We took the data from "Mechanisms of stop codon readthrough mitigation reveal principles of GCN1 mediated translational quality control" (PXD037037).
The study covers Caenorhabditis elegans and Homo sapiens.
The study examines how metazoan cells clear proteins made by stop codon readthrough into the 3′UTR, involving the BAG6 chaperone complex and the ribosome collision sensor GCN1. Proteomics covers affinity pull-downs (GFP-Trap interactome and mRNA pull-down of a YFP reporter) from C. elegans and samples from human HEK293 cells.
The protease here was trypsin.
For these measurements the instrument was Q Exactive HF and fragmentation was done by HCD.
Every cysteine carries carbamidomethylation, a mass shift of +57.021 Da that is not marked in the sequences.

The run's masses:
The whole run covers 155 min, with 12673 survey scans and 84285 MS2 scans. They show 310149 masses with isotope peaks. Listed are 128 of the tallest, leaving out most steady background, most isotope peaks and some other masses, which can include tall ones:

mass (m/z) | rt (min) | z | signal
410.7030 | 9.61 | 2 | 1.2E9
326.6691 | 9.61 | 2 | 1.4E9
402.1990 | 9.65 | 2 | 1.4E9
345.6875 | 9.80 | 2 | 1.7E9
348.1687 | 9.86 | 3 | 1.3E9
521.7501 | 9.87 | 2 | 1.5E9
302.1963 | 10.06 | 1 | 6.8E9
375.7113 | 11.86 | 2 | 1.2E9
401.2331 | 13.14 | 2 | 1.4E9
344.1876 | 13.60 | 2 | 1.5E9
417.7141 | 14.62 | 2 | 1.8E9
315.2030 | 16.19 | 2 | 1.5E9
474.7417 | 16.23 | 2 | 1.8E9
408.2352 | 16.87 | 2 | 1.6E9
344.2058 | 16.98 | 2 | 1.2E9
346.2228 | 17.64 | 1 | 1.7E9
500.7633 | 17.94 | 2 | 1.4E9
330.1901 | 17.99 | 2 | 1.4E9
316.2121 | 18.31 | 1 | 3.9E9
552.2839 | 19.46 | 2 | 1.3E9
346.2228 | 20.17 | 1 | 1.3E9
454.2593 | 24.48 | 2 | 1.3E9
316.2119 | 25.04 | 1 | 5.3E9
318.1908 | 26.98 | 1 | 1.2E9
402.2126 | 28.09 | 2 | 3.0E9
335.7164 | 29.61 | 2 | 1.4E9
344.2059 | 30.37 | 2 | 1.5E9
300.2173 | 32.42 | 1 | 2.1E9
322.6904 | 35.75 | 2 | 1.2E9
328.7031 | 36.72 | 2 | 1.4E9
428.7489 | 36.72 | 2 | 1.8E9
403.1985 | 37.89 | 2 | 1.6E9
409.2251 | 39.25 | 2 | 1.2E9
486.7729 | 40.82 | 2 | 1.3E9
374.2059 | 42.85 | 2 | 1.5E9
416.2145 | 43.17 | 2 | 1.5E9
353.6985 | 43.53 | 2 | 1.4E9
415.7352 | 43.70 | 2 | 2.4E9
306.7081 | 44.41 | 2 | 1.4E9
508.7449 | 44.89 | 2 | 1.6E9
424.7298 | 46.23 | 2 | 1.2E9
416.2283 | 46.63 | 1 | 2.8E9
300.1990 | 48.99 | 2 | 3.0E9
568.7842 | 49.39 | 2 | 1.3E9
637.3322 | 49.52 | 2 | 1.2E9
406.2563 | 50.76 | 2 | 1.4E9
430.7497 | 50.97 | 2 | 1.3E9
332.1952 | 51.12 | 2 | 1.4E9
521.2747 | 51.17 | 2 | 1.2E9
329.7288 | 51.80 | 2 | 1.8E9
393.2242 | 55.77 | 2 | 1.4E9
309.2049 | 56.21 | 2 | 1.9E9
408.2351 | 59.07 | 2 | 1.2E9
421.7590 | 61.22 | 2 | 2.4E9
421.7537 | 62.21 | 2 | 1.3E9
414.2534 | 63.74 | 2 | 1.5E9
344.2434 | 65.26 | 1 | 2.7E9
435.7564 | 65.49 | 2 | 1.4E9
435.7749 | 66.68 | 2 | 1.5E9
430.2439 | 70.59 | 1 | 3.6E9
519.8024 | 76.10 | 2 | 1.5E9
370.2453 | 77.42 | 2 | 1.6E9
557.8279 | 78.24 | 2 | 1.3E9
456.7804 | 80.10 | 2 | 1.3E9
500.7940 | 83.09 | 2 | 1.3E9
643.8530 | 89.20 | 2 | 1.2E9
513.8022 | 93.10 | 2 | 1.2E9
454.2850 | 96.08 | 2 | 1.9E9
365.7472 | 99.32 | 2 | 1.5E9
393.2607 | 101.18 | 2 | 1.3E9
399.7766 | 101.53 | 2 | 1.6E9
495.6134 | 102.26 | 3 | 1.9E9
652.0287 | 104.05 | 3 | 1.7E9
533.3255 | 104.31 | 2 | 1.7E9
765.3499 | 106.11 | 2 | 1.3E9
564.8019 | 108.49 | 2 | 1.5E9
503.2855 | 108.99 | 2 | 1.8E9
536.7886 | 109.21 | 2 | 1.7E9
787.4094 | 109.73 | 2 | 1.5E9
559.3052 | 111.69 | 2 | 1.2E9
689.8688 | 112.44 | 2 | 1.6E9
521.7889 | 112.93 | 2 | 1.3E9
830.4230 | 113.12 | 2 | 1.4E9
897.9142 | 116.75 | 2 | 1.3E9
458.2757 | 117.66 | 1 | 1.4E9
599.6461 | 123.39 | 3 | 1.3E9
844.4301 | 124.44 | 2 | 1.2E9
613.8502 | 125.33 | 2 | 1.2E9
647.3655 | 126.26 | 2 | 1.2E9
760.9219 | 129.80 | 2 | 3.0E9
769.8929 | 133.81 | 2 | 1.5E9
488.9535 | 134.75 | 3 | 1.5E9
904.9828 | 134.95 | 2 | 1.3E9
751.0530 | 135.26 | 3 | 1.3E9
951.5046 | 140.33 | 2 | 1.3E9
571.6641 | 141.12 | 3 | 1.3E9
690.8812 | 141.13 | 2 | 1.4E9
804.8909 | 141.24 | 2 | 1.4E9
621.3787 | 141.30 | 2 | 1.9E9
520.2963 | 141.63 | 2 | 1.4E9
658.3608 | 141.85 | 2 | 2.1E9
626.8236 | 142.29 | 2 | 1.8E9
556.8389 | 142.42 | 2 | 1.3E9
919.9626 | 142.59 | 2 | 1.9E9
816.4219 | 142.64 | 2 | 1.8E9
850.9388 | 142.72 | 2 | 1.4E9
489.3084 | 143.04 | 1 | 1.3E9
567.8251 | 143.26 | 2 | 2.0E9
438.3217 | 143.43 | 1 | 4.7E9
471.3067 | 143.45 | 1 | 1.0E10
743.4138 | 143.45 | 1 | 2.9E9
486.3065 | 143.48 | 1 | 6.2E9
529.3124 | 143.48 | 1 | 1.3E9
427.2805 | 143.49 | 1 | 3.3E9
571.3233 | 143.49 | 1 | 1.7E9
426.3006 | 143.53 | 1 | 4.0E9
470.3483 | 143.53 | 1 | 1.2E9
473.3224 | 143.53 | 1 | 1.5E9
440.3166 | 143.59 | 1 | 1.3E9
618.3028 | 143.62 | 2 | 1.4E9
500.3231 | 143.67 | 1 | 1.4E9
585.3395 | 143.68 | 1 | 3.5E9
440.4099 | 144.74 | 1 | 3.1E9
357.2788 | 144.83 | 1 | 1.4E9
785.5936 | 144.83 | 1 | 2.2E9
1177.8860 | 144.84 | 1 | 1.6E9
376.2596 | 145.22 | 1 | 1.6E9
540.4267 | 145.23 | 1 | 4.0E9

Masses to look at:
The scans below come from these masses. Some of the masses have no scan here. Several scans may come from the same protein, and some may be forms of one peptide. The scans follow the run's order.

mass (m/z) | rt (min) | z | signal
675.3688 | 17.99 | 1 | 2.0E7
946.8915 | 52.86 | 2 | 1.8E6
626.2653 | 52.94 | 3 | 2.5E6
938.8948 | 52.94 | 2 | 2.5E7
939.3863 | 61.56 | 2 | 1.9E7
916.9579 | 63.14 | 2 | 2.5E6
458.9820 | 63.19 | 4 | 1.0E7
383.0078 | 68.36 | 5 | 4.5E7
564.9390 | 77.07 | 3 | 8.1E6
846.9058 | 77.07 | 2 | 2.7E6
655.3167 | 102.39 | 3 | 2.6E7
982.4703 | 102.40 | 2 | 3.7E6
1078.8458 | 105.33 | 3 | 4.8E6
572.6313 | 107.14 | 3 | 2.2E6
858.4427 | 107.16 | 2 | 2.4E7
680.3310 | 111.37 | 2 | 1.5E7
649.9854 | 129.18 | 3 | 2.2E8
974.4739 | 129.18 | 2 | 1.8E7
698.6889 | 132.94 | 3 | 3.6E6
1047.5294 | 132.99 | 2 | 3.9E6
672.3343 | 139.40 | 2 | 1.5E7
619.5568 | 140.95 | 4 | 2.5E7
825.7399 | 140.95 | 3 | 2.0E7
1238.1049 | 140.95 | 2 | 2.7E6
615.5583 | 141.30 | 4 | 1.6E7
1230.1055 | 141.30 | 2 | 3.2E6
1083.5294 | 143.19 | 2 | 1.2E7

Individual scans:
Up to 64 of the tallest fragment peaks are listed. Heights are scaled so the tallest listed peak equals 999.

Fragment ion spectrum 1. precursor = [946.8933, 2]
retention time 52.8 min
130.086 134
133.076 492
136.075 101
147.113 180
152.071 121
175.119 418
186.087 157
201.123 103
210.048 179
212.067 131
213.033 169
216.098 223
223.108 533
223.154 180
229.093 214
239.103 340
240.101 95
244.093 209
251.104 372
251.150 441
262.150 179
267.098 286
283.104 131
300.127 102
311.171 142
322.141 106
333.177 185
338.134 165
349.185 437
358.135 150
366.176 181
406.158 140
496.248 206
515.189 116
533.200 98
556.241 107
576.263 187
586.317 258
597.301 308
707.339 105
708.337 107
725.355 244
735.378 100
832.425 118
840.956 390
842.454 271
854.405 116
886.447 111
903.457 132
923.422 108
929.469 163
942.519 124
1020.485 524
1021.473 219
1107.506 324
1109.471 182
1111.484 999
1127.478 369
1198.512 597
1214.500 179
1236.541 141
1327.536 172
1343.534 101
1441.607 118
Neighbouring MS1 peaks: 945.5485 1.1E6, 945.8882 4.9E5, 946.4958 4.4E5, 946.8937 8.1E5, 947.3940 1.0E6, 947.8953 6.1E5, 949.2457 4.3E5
Labelled peaks: no ion series assigned
Top hit: unassigned

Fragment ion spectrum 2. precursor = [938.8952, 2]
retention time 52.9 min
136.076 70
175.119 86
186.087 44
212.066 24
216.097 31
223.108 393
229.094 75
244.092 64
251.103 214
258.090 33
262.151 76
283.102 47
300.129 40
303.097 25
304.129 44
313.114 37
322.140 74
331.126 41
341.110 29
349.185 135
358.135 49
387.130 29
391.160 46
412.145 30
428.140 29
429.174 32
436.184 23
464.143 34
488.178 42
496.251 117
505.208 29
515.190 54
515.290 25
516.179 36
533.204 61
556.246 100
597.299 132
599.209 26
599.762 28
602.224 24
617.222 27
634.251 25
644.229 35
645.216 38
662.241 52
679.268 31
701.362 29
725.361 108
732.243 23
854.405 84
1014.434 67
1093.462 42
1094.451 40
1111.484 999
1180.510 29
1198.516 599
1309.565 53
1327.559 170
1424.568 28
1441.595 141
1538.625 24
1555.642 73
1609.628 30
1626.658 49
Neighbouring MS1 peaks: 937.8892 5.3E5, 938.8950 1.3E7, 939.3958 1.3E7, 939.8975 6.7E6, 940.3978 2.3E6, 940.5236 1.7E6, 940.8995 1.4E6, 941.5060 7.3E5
Labelled peaks: y1 +R = 175.119; y2 +S = 262.151; y3 +S = 349.185; y4 +F = 496.251; y5 +T = 597.299; y6 +Q = 725.361; y7 +E = 854.405; y8 +C = 1014.434; y9 +P = 1111.484; y9^2+ = 556.246; y10 +S = 1198.516; y10^2+ = 599.762; y11 +E = 1327.559; y12 +N = 1441.595; y13 +N = 1555.642; b2 +SY = 251.103; b3 +A = 322.140; b4 +N = 436.184; b6 +NE = 679.268; y9-NH3 = 1094.451; y10-H2O = 1180.510; y12-NH3 = 1424.568; y13-NH3 = 1538.625; b3-H2O = 304.129; b5-NH3 = 533.204; b6-NH3 = 662.241; a2 = 223.108; int(AN) = 186.087; int(NE-CO) = 216.097; int(NN) = 229.094; int(NE) = 244.092; int(PC) = 258.090; int(ANN) = 300.129; int(NES-H2O) = 313.114; int(NES) = 331.126; int(NNE) = 358.135; int(ANNE) = 429.174; int(PCEQ) = 515.190; immonium Y = 136.076
Top hit: SYANNESPCEQTFSSR
Estimated confidence: almost certain
Alternative assignments: -

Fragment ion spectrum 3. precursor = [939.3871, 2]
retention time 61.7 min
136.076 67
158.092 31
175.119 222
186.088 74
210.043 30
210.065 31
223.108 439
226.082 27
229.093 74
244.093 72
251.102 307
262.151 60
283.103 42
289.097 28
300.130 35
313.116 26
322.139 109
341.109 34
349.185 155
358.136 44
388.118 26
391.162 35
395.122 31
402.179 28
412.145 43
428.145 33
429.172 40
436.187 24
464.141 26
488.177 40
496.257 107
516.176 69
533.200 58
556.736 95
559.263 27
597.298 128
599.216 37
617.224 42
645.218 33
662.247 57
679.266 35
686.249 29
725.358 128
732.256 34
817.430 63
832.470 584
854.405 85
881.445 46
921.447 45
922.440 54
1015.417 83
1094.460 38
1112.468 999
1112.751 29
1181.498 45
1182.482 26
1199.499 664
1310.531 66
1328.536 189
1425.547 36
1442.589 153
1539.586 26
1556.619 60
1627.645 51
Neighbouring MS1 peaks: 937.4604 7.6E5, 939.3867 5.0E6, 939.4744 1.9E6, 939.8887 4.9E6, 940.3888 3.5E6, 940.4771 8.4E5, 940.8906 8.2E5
Labelled peaks: no ion series assigned
Top hit: none found

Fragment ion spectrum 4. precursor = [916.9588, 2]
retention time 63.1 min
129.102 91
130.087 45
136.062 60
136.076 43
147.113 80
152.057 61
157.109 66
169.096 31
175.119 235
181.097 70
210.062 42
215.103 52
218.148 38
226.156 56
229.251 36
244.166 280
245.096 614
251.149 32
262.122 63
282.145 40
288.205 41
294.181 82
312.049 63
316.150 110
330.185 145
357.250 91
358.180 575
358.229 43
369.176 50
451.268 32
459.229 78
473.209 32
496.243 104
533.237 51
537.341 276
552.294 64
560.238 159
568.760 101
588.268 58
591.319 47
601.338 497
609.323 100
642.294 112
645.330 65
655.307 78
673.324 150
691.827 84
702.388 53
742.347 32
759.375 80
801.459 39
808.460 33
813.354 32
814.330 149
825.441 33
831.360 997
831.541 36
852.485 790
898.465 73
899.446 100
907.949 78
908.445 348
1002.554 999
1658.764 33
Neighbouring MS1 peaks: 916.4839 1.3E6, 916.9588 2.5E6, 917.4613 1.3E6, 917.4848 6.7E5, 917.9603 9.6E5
Labelled peaks: y1 +R = 175.119; y2 +I = 288.205; y3 +Y = 451.268; y8 = 1002.554; b4 = 459.229; b5 +E = 588.268; b7 +QD = 831.360; b9^2+ +PH = 533.237; b10^2+ +A = 568.760; b11^2+ +F = 642.294; b12^2+ +V = 691.827; y1-H2O = 157.109; b7-H2O = 813.354; b7-NH3 = 814.330; p-H2O^2+ = 907.949; p-NH3^2+ = 908.445; int(PHAFV) = 552.294; immonium Y = 136.076
Top hit: RQSSEQDPHAFVYIR
Estimated confidence: almost certain
Alternative assignments: -

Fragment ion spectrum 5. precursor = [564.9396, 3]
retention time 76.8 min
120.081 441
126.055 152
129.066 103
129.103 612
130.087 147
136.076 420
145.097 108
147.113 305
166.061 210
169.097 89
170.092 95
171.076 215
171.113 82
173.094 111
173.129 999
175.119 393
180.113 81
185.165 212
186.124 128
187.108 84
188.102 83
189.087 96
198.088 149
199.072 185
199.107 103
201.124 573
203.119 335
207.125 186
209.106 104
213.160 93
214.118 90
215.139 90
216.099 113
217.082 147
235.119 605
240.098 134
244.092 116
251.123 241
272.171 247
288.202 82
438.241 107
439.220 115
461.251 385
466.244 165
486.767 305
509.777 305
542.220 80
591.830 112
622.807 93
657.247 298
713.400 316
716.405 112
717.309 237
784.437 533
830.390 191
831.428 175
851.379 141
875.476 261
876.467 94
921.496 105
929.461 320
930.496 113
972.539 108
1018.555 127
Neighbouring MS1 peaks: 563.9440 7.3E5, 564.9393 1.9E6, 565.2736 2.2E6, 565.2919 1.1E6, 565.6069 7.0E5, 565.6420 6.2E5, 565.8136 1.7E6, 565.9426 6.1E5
Labelled peaks: no ion series assigned
Top hit: none found

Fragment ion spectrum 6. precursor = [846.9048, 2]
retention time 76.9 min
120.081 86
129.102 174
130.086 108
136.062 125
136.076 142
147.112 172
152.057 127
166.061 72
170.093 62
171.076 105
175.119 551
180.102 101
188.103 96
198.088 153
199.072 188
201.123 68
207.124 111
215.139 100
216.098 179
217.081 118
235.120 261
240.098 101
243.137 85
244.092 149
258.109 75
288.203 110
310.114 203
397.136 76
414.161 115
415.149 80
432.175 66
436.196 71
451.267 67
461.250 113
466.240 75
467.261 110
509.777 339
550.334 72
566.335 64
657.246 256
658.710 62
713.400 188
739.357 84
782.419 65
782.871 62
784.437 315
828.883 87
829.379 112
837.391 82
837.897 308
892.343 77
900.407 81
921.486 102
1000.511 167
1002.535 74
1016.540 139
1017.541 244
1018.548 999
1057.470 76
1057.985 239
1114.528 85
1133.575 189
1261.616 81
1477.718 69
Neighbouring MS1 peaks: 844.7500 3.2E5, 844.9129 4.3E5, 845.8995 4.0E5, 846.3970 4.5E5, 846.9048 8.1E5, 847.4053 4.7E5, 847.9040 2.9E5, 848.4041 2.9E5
Labelled peaks: no ion series assigned
Top hit: no peptide assigned

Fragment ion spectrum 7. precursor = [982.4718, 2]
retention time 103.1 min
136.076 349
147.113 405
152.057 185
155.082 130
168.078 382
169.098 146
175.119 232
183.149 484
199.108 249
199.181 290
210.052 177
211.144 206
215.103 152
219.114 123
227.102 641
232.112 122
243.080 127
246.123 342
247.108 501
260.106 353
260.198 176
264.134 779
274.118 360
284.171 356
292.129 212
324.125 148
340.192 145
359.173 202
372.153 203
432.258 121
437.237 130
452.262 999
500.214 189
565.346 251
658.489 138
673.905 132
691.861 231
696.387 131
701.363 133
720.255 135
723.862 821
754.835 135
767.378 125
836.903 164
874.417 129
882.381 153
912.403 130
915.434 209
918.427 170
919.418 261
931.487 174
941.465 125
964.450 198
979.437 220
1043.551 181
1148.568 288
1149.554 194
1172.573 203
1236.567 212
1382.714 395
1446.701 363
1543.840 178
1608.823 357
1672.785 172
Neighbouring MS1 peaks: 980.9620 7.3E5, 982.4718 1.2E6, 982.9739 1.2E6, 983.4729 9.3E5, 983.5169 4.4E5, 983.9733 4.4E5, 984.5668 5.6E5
Labelled peaks: y1 +K = 147.113; y2 +H = 284.171; y4 +PA = 452.262; y5 +L = 565.346; y6 +M = 696.387; y10 = 1236.567; y12 +PI = 1446.701; y12^2+ = 723.862; y14 +PE = 1672.785; y14^2+ = 836.903; y15^2+ +Y = 918.427; b2 +QY = 292.129; y10-CH4SO = 1172.573; y12-CH4SO = 1382.714; y12-CH4SO^2+ = 691.861; b2-H2O = 274.118; b3-NH3 = 372.153; b4-H2O = 500.214; a2 = 264.134; int(PEPI) = 437.237; immonium Y = 136.076
Top hit: QYPEPIEM[Oxidation]TYMLPAHK
Estimated confidence: almost certain
Alternative assignments: -

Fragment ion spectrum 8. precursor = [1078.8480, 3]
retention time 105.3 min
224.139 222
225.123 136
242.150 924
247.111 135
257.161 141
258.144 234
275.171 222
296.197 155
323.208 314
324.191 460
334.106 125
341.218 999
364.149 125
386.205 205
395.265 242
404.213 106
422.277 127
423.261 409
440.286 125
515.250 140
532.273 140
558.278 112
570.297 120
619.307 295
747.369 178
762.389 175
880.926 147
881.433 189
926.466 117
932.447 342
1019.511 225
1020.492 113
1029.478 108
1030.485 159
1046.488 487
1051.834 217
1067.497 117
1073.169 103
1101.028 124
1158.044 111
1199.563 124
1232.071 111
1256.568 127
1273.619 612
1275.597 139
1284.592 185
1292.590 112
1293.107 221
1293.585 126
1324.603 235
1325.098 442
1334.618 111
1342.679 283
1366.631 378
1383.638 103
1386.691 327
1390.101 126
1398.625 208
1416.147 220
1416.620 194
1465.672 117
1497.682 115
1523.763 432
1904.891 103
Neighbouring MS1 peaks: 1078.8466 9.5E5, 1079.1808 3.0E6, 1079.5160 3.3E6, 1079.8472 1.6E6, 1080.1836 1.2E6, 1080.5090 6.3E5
Labelled peaks: y2 +QK = 275.171; y3 +E = 404.213; y4 +Q = 532.273; y5 +S = 619.307; y6 +Q = 747.369; y8 +GQ = 932.447; y9 +N = 1046.488; y11 +NI = 1273.619; y12 +I = 1386.691; y13 +H = 1523.763; y13^2+ = 762.389; y16^2+ +NTI = 926.466; y18^2+ +GE = 1019.511; y19^2+ +Y = 1101.028; y20^2+ +N = 1158.044; y23^2+ +GEM[Oxidation] = 1324.603; b2 +QL = 242.150; b3 +V = 341.218; b4 +V = 440.286; b25^2+ = 1416.147; y2-H2O = 257.161; y2-NH3 = 258.144; y3-H2O = 386.205; y4-NH3 = 515.250; y9-NH3 = 1029.478; y11-NH3 = 1256.568; b2-H2O = 224.139; b2-NH3 = 225.123; b3-H2O = 323.208; b3-NH3 = 324.191; b4-H2O = 422.277; b4-NH3 = 423.261; b5-NH3 = 570.297; p-NH3^3+ = 1073.169; int(VM[Oxidation]) = 247.111; int(M[Oxidation]GE) = 334.106; y23^2+ isotope = 1325.098
Top hit: QLVVM[Oxidation]GEM[Oxidation]NYGENTIHININGQQSQEQK
Estimated confidence: almost certain
Alternative assignments: -

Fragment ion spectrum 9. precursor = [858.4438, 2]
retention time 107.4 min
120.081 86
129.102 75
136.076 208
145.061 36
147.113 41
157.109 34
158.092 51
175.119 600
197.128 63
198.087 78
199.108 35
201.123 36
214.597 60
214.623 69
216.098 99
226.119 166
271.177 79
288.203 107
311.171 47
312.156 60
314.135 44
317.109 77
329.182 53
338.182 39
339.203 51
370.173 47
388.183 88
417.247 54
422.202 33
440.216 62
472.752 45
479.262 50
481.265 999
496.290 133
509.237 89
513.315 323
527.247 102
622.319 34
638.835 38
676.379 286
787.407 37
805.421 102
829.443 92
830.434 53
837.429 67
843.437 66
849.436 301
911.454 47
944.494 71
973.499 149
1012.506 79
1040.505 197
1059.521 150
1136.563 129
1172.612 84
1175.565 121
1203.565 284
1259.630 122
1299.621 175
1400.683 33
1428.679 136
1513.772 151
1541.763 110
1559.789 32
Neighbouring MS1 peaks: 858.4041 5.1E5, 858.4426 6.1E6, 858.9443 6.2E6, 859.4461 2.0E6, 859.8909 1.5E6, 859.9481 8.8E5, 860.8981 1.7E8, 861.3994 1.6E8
Labelled peaks: y1 +R = 175.119; y2 +I = 288.203; y4 +PQ = 513.315; y5 +Y = 676.379; y6 +E = 805.421; y7^2+ +R = 481.265; y10^2+ +SLD = 638.835; b3 +[Gln->pyro-Glu]-QLS = 312.156; b4 +Q = 440.216; b5 +S = 527.247; b8 +LDR = 911.454; b9 +E = 1040.505; b10 +Y = 1203.565; b12 +PQ = 1428.679; b13 +I = 1541.763; y1-H2O = 157.109; y1-NH3 = 158.092; y2-NH3 = 271.177; y4-NH3 = 496.290; y6-H2O = 787.407; y7-NH3 = 944.494; y7-NH3^2+ = 472.752; y8-NH3 = 1059.521; y9-NH3 = 1172.612; y10-NH3 = 1259.630; b4-H2O = 422.202; b5-H2O = 509.237; b6-H2O = 622.319; a2 = 197.128; a9 = 1012.506; a10 = 1175.565; a12 = 1400.683; a13 = 1513.772; p-H2O^2+ = 849.436; int(SQ-H2O) = 198.087; int(LS) = 201.123; int(SQ) = 216.098; int(PQ) = 226.119; int(LSQ-H2O) = 311.171; int(LSQ) = 329.182; int(PQI) = 339.203; immonium Y = 136.076
Top hit: [Gln->pyro-Glu]-QLSQSLDREYPQIR
Estimated confidence: almost certain
Alternative assignments: -

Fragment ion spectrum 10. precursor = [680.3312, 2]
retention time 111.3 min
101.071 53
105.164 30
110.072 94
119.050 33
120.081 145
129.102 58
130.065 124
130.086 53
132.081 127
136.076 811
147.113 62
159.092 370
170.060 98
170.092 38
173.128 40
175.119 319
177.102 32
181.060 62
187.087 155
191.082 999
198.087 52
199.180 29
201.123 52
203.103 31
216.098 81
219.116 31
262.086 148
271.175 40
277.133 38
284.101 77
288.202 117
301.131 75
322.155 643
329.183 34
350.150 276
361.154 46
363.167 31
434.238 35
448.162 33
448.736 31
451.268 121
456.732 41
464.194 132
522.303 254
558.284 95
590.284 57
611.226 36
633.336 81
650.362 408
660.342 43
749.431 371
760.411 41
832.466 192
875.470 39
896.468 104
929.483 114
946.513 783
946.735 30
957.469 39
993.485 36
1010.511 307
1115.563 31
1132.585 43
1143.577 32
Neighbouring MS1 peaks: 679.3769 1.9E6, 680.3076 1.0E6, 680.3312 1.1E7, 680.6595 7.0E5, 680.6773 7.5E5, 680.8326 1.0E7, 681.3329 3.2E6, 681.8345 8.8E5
Labelled peaks: y1 +R = 175.119; y2 +L = 288.202; y3 +Y = 451.268; y4 +A = 522.303; y5 +Q = 650.362; y6 +V = 749.431; y7 +M[Oxidation] = 896.468; y7^2+ = 448.736; y8 +N = 1010.511; b2 +YW = 350.150; b3 +N = 464.194; b4 +M[Oxidation] = 611.226; y2-NH3 = 271.175; y3-NH3 = 434.238; y5-NH3 = 633.336; y7-CH4SO = 832.466; y8-CH4SO = 946.513; y8-NH3 = 993.485; y9-CH4SO = 1132.585; y9-NH3^2+ = 590.284; a2 = 322.155; int(NM[Oxidation]) = 262.086; int(WN) = 301.131; int(NM[Oxidation]V) = 361.154; int(QAY) = 363.167; int(WNM[Oxidation]) = 448.162; immonium Q = 101.071; immonium Y = 136.076; immonium W = 159.092
Top hit: YWNM[Oxidation]VQAYLR
Estimated confidence: almost certain
Alternative assignments: -

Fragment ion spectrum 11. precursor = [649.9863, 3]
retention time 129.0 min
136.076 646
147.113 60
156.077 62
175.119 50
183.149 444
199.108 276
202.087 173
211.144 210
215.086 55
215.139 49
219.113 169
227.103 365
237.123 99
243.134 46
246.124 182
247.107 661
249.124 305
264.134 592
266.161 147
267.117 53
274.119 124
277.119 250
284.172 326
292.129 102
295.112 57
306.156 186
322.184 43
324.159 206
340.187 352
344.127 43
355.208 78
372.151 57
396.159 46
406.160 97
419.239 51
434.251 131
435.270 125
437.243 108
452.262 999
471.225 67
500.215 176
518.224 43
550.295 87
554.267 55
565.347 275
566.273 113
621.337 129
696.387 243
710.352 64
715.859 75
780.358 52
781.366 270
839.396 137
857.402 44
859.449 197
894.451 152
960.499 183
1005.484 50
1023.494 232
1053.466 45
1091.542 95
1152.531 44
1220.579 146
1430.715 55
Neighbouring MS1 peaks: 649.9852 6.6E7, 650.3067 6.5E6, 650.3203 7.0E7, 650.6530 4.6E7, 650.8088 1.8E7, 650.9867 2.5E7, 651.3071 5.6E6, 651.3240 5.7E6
Compared with scan 7, the neutral mass is about 15.99 Da lighter. Shared peaks include that scan's b2, y1, y2, y4, y5 and y6. Moved by the same mass, divided by the ion's charge: that scan's y10 to 1220.579, y12 to 1430.715, y12^2+ to 715.859.
Labelled peaks: y1 +K = 147.113; y2 +H = 284.172; y3 +A = 355.208; y4 +P = 452.262; y5 +L = 565.347; y6 +M = 696.387; y7 +Y = 859.449; y8 +T = 960.499; y9 +M = 1091.542; y10 +E = 1220.579; y12 +PI = 1430.715; y12^2+ = 715.859; b2 +QY = 292.129; b4 +PE = 518.224; b7 +PIE = 857.402; y2-H2O = 266.161; y4-H2O = 434.251; y6-NH3^2+ = 340.187; b2-H2O = 274.119; b3-NH3 = 372.151; b4-H2O = 500.215; b6-H2O = 710.352; b7-H2O = 839.396; a2 = 264.134; int(PI-CO) = 183.149; int(PE-CO) = 199.108; int(PI) = 211.144; int(IE-CO) = 215.139; int(PE) = 227.103; int(IE) = 243.134; int(YM-CO) = 267.117; int(YM) = 295.112; int(PAH) = 306.156; int(MTY) = 396.159; int(LPAH) = 419.239; int(PEPI) = 437.243; int(PIEM) = 471.225; immonium Y = 136.076
Top hit: QYPEPIEMTYMLPAHK
Estimated confidence: almost certain
Alternative assignments: -

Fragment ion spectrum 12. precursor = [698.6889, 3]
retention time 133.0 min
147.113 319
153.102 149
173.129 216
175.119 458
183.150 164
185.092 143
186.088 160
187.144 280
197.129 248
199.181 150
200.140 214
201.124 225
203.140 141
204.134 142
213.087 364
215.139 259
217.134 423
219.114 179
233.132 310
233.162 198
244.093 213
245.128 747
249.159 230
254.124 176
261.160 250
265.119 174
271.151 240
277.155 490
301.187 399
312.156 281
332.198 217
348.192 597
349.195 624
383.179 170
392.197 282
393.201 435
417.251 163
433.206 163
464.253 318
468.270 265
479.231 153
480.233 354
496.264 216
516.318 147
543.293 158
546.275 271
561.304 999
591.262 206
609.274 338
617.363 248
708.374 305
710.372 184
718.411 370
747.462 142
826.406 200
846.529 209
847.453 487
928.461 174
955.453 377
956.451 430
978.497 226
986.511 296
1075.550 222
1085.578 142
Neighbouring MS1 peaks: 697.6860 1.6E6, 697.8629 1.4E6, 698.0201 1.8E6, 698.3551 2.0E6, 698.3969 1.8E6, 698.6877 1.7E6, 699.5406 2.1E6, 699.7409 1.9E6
Labelled peaks: y1 +R = 175.119; y3 +LE = 417.251; y4 +V = 516.318; y5 +T = 617.363; y6 +T = 718.411; y7 +E = 847.453; y8 +M = 978.497; y9 +P = 1075.550; b2 +LT = 215.139; b2-H2O = 197.129; a2 = 187.144
Top hit: LTVNM[Oxidation]TIETPMETTVLER
Estimated confidence: highly likely
Alternative assignments: LTVNMTIETPM[Oxidation]ETTVLER - less likely
These differ only in where the modification sits.
Apparently also in the isolation window: NRPLTDEELDSLFPPGYK [z=3] - y1 = 147.113; b2 = 271.151; y4 = 464.253; y5 = 561.304; y6 = 708.374; b7 = 826.406; b8 = 955.453

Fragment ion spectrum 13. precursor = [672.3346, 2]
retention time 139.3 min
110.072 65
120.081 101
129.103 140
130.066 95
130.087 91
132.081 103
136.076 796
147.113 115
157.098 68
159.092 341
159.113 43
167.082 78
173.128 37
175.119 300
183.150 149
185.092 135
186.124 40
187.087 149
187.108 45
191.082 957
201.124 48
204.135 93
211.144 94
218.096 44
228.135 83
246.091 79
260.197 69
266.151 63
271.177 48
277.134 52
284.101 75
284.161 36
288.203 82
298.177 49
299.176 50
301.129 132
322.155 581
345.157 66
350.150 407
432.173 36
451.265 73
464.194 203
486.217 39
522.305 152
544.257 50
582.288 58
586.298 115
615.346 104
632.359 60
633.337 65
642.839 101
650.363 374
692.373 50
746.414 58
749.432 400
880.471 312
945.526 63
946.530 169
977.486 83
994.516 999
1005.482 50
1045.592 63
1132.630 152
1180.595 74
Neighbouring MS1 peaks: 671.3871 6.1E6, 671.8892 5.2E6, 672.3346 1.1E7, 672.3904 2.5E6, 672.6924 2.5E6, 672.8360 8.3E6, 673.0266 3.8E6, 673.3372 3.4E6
Against scan 10, the neutral mass is about 15.99 Da lighter. Recurring here: scan 10's b2, b3, y1, y2, y3, y4, y5 and y6. Shifted by that mass: scan 10's y7 to 880.471, y8 to 994.516.
Labelled peaks: y1 +R = 175.119; y2 +L = 288.203; y3 +Y = 451.265; y4 +A = 522.305; y5 +Q = 650.363; y6 +V = 749.432; y7 +M = 880.471; y8 +N = 994.516; y9 +W = 1180.595; b2 +YW = 350.150; b3 +N = 464.194; y2-NH3 = 271.177; y5-NH3 = 633.337; y8-NH3 = 977.486; y9-NH3^2+ = 582.288; a2 = 322.155; int(NM-CO) = 218.096; int(VQ) = 228.135; int(NM) = 246.091; int(WN) = 301.129; int(NMV) = 345.157; int(WNM) = 432.173; immonium Y = 136.076; immonium W = 159.092
Top hit: YWNMVQAYLR
Estimated confidence: almost certain
Alternative assignments: -

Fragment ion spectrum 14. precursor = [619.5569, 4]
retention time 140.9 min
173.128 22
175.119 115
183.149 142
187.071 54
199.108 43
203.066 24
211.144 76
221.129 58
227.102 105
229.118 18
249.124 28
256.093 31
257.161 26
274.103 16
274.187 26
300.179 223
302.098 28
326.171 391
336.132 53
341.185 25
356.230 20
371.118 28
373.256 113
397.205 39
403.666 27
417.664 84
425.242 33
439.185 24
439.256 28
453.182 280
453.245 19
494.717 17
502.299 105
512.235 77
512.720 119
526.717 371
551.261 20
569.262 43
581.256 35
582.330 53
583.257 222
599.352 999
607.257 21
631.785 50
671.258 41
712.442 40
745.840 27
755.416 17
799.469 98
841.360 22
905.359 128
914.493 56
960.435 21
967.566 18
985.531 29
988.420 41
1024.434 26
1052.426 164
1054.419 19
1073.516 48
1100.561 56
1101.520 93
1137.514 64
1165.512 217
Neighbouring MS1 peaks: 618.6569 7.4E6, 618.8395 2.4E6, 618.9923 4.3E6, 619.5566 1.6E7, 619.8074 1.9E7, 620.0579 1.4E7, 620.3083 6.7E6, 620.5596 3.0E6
Labelled peaks: y1 +R = 175.119; y2 +V = 274.187; y3 +V = 373.256; y4 +E = 502.299; y5 +P = 599.352; y5^2+ = 300.179; y6 +I = 712.442; y7 +S = 799.469; y8 +D = 914.493; y9 +A = 985.531; y10 +D = 1100.561; b5 = 671.258; b5^2+ = 336.132; b6^2+ +Y = 417.664; b7 +A = 905.359; b7^2+ = 453.182; b8 +F = 1052.426; b8^2+ = 526.717; b9 +L = 1165.512; b9^2+ = 583.257; b10^2+ +P = 631.785; b12^2+ +ID = 745.840; b19^2+ = 1101.520; y2-NH3 = 257.161; y3-NH3 = 356.230; y5-NH3 = 582.330; b5-CH4SO = 607.257; b7-CH4SO = 841.360; a8 = 1024.434; a9 = 1137.514; int(LP-CO) = 183.149; int(DA) = 187.071; int(PE-CO) = 199.108; int(DS) = 203.066; int(LP) = 211.144; int(PE) = 227.102; int(ID) = 229.118; int(ADS-H2O) = 256.093; int(ADS) = 274.103; int(DAD) = 302.098; int(PID) = 326.171; int(PEVV) = 425.242; int(LPID) = 439.256; int(PIDAD) = 512.235
Top hit: HRDM[Oxidation]DYAFLPIDADSIPEVVR
Estimated confidence: almost certain
Alternative assignments: -

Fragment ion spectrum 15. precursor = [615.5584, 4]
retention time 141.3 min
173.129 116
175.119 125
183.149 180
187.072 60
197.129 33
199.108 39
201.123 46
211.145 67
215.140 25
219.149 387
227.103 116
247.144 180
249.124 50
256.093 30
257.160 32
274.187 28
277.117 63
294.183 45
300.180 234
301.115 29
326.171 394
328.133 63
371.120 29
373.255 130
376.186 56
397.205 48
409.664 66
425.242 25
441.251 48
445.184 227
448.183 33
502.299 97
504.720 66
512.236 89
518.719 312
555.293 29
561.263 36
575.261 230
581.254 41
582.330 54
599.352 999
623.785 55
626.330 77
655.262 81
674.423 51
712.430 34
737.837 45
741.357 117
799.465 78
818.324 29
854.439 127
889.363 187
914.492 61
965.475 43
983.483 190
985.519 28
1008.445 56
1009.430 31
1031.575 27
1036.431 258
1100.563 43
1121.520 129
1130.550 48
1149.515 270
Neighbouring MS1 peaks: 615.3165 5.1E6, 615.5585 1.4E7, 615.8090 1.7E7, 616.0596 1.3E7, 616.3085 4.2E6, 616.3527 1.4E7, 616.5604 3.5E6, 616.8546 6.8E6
Compared with scan 14, this peptide measures about 15.99 Da lighter. The peaks in common include scan 14's y4, y5, y5^2+, y6, y7, y8, y9 and y10. Shifted by that mass, divided by the ion's charge: scan 14's b5 to 655.262, b5^2+ to 328.133, b6^2+ to 409.664, b7 to 889.363, b7^2+ to 445.184.
Labelled peaks: y1 +R = 175.119; y2 +V = 274.187; y3 +V = 373.255; y4 +E = 502.299; y5 +P = 599.352; y5^2+ = 300.180; y6 +I = 712.430; y7 +S = 799.465; y8 +D = 914.492; y9 +A = 985.519; y10 +D = 1100.563; b5 = 655.262; b5^2+ = 328.133; b6 +Y = 818.324; b6^2+ = 409.664; b7 +A = 889.363; b7^2+ = 445.184; b8 +F = 1036.431; b8^2+ = 518.719; b9 +L = 1149.515; b9^2+ = 575.261; b10^2+ +P = 623.785; b12^2+ +ID = 737.837; y2-NH3 = 257.160; y5-NH3 = 582.330; a9 = 1121.520; int(SI-CO) = 173.129; int(LP-CO) = 183.149; int(DA) = 187.072; int(PE-CO) = 199.108; int(SI) = 201.123; int(LP) = 211.145; int(PE) = 227.103; int(PID) = 326.171; int(PIDA) = 397.205; int(PEVV) = 425.242; int(PIDAD) = 512.236
Top hit: HRDMDYAFLPIDADSIPEVVR
Estimated confidence: almost certain
Alternative assignments: -

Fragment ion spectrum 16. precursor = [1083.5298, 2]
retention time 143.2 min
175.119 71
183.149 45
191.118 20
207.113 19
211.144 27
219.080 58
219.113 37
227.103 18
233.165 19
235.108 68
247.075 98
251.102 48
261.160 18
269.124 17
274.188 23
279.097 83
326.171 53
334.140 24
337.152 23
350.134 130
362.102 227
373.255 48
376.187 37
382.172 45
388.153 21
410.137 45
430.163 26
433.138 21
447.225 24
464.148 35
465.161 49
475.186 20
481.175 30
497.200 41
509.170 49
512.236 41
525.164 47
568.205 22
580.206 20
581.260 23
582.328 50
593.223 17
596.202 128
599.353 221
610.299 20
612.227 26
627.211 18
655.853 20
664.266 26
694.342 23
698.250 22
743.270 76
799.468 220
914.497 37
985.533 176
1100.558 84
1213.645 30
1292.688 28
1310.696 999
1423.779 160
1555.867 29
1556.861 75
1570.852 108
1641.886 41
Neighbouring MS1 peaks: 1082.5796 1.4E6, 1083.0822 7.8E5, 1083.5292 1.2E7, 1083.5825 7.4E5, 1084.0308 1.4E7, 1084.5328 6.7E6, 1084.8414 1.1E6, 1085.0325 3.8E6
Relative to scan 15, the neutral mass is about 293.16 Da lighter. The peaks in common include that scan's y1, y2, y3, y5, y7, y8, y9 and y10. Moved by the same mass: scan 15's b5 to 362.102 (b3 here), b6 to 525.164 (b4 here), b7 to 596.202 (b5 here), b8 to 743.270 (b6 here).
Labelled peaks: y1 +R = 175.119; y2 +V = 274.188; y3 +V = 373.255; y5 +PE = 599.353; y7 +SI = 799.468; y8 +D = 914.497; y9 +A = 985.533; y10 +D = 1100.558; y11 +I = 1213.645; y12 +P = 1310.696; y12^2+ = 655.853; y13 +L = 1423.779; y14 +F = 1570.852; y15 +A = 1641.886; b2 +DM = 247.075; b3 +D = 362.102; b4 +Y = 525.164; b5 +A = 596.202; b6 +F = 743.270; y5-NH3 = 582.328; y12-H2O = 1292.688; a2 = 219.080; a5 = 568.205; int(LP-CO) = 183.149; int(AF-CO) = 191.118; int(YA-CO) = 207.113; int(LP) = 211.144; int(AF) = 219.113; int(PE) = 227.103; int(FL-CO) = 233.165; int(YA) = 235.108; int(DY-CO) = 251.102; int(FL) = 261.160; int(DY) = 279.097; int(PID) = 326.171; int(DYA) = 350.134; int(MDY) = 410.137; int(MDYA) = 481.175; int(DYAF) = 497.200; int(PIDAD) = 512.236
Top hit: DMDYAFLPIDADSIPEVVR
Estimated confidence: almost certain
Alternative assignments: -

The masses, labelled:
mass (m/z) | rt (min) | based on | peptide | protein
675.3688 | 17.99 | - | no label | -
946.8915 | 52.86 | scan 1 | no label | -
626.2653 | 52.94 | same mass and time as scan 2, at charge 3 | SYANNESPCEQTFSSR | vit-6
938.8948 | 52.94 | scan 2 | SYANNESPCEQTFSSR | vit-6
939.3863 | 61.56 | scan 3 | no label | -
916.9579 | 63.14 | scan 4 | RQSSEQDPHAFVYIR | vit-6
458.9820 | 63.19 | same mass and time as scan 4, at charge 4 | RQSSEQDPHAFVYIR | vit-6
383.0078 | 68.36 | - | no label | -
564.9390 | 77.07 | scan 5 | no label | -
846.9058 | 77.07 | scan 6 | no label | -
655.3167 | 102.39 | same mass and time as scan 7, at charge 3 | QYPEPIEM[Oxidation]TYMLPAHK | vit-6
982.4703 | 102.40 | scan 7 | QYPEPIEM[Oxidation]TYMLPAHK | vit-6
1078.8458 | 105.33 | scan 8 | QLVVM[Oxidation]GEM[Oxidation]NYGENTIHININGQQSQEQK | vit-6
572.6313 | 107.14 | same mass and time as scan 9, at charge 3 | [Gln->pyro-Glu]-QLSQSLDREYPQIR | vit-6
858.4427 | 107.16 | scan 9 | [Gln->pyro-Glu]-QLSQSLDREYPQIR | vit-6
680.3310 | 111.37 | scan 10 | YWNM[Oxidation]VQAYLR | vit-6
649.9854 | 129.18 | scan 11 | QYPEPIEMTYMLPAHK | vit-6
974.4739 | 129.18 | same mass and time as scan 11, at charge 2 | QYPEPIEMTYMLPAHK | vit-6
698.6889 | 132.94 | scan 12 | LTVNM[Oxidation]TIETPMETTVLER (site uncertain) | vit-6
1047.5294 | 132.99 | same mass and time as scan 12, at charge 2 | LTVNM[Oxidation]TIETPMETTVLER (site uncertain) | vit-6
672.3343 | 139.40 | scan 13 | YWNMVQAYLR | vit-6
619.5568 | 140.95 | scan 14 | HRDM[Oxidation]DYAFLPIDADSIPEVVR | vit-6
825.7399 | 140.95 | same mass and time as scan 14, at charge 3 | HRDM[Oxidation]DYAFLPIDADSIPEVVR | vit-6
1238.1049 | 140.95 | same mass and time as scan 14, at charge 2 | HRDM[Oxidation]DYAFLPIDADSIPEVVR | vit-6
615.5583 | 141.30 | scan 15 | HRDMDYAFLPIDADSIPEVVR | vit-6
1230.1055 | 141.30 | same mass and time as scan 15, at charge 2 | HRDMDYAFLPIDADSIPEVVR | vit-6
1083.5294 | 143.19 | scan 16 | DMDYAFLPIDADSIPEVVR | vit-6

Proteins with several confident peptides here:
- Scans 2, 4, 7, 8, 9, 10, 11, 12, 13, 14, 15 and 16: 9 peptides of Vitellogenin-6 (vit-6, P18948). These scans cover residues 647-662, 790-825, 990-1019, 1173-1200, 1243-1252 and 1285-1302 of its 1651 residues.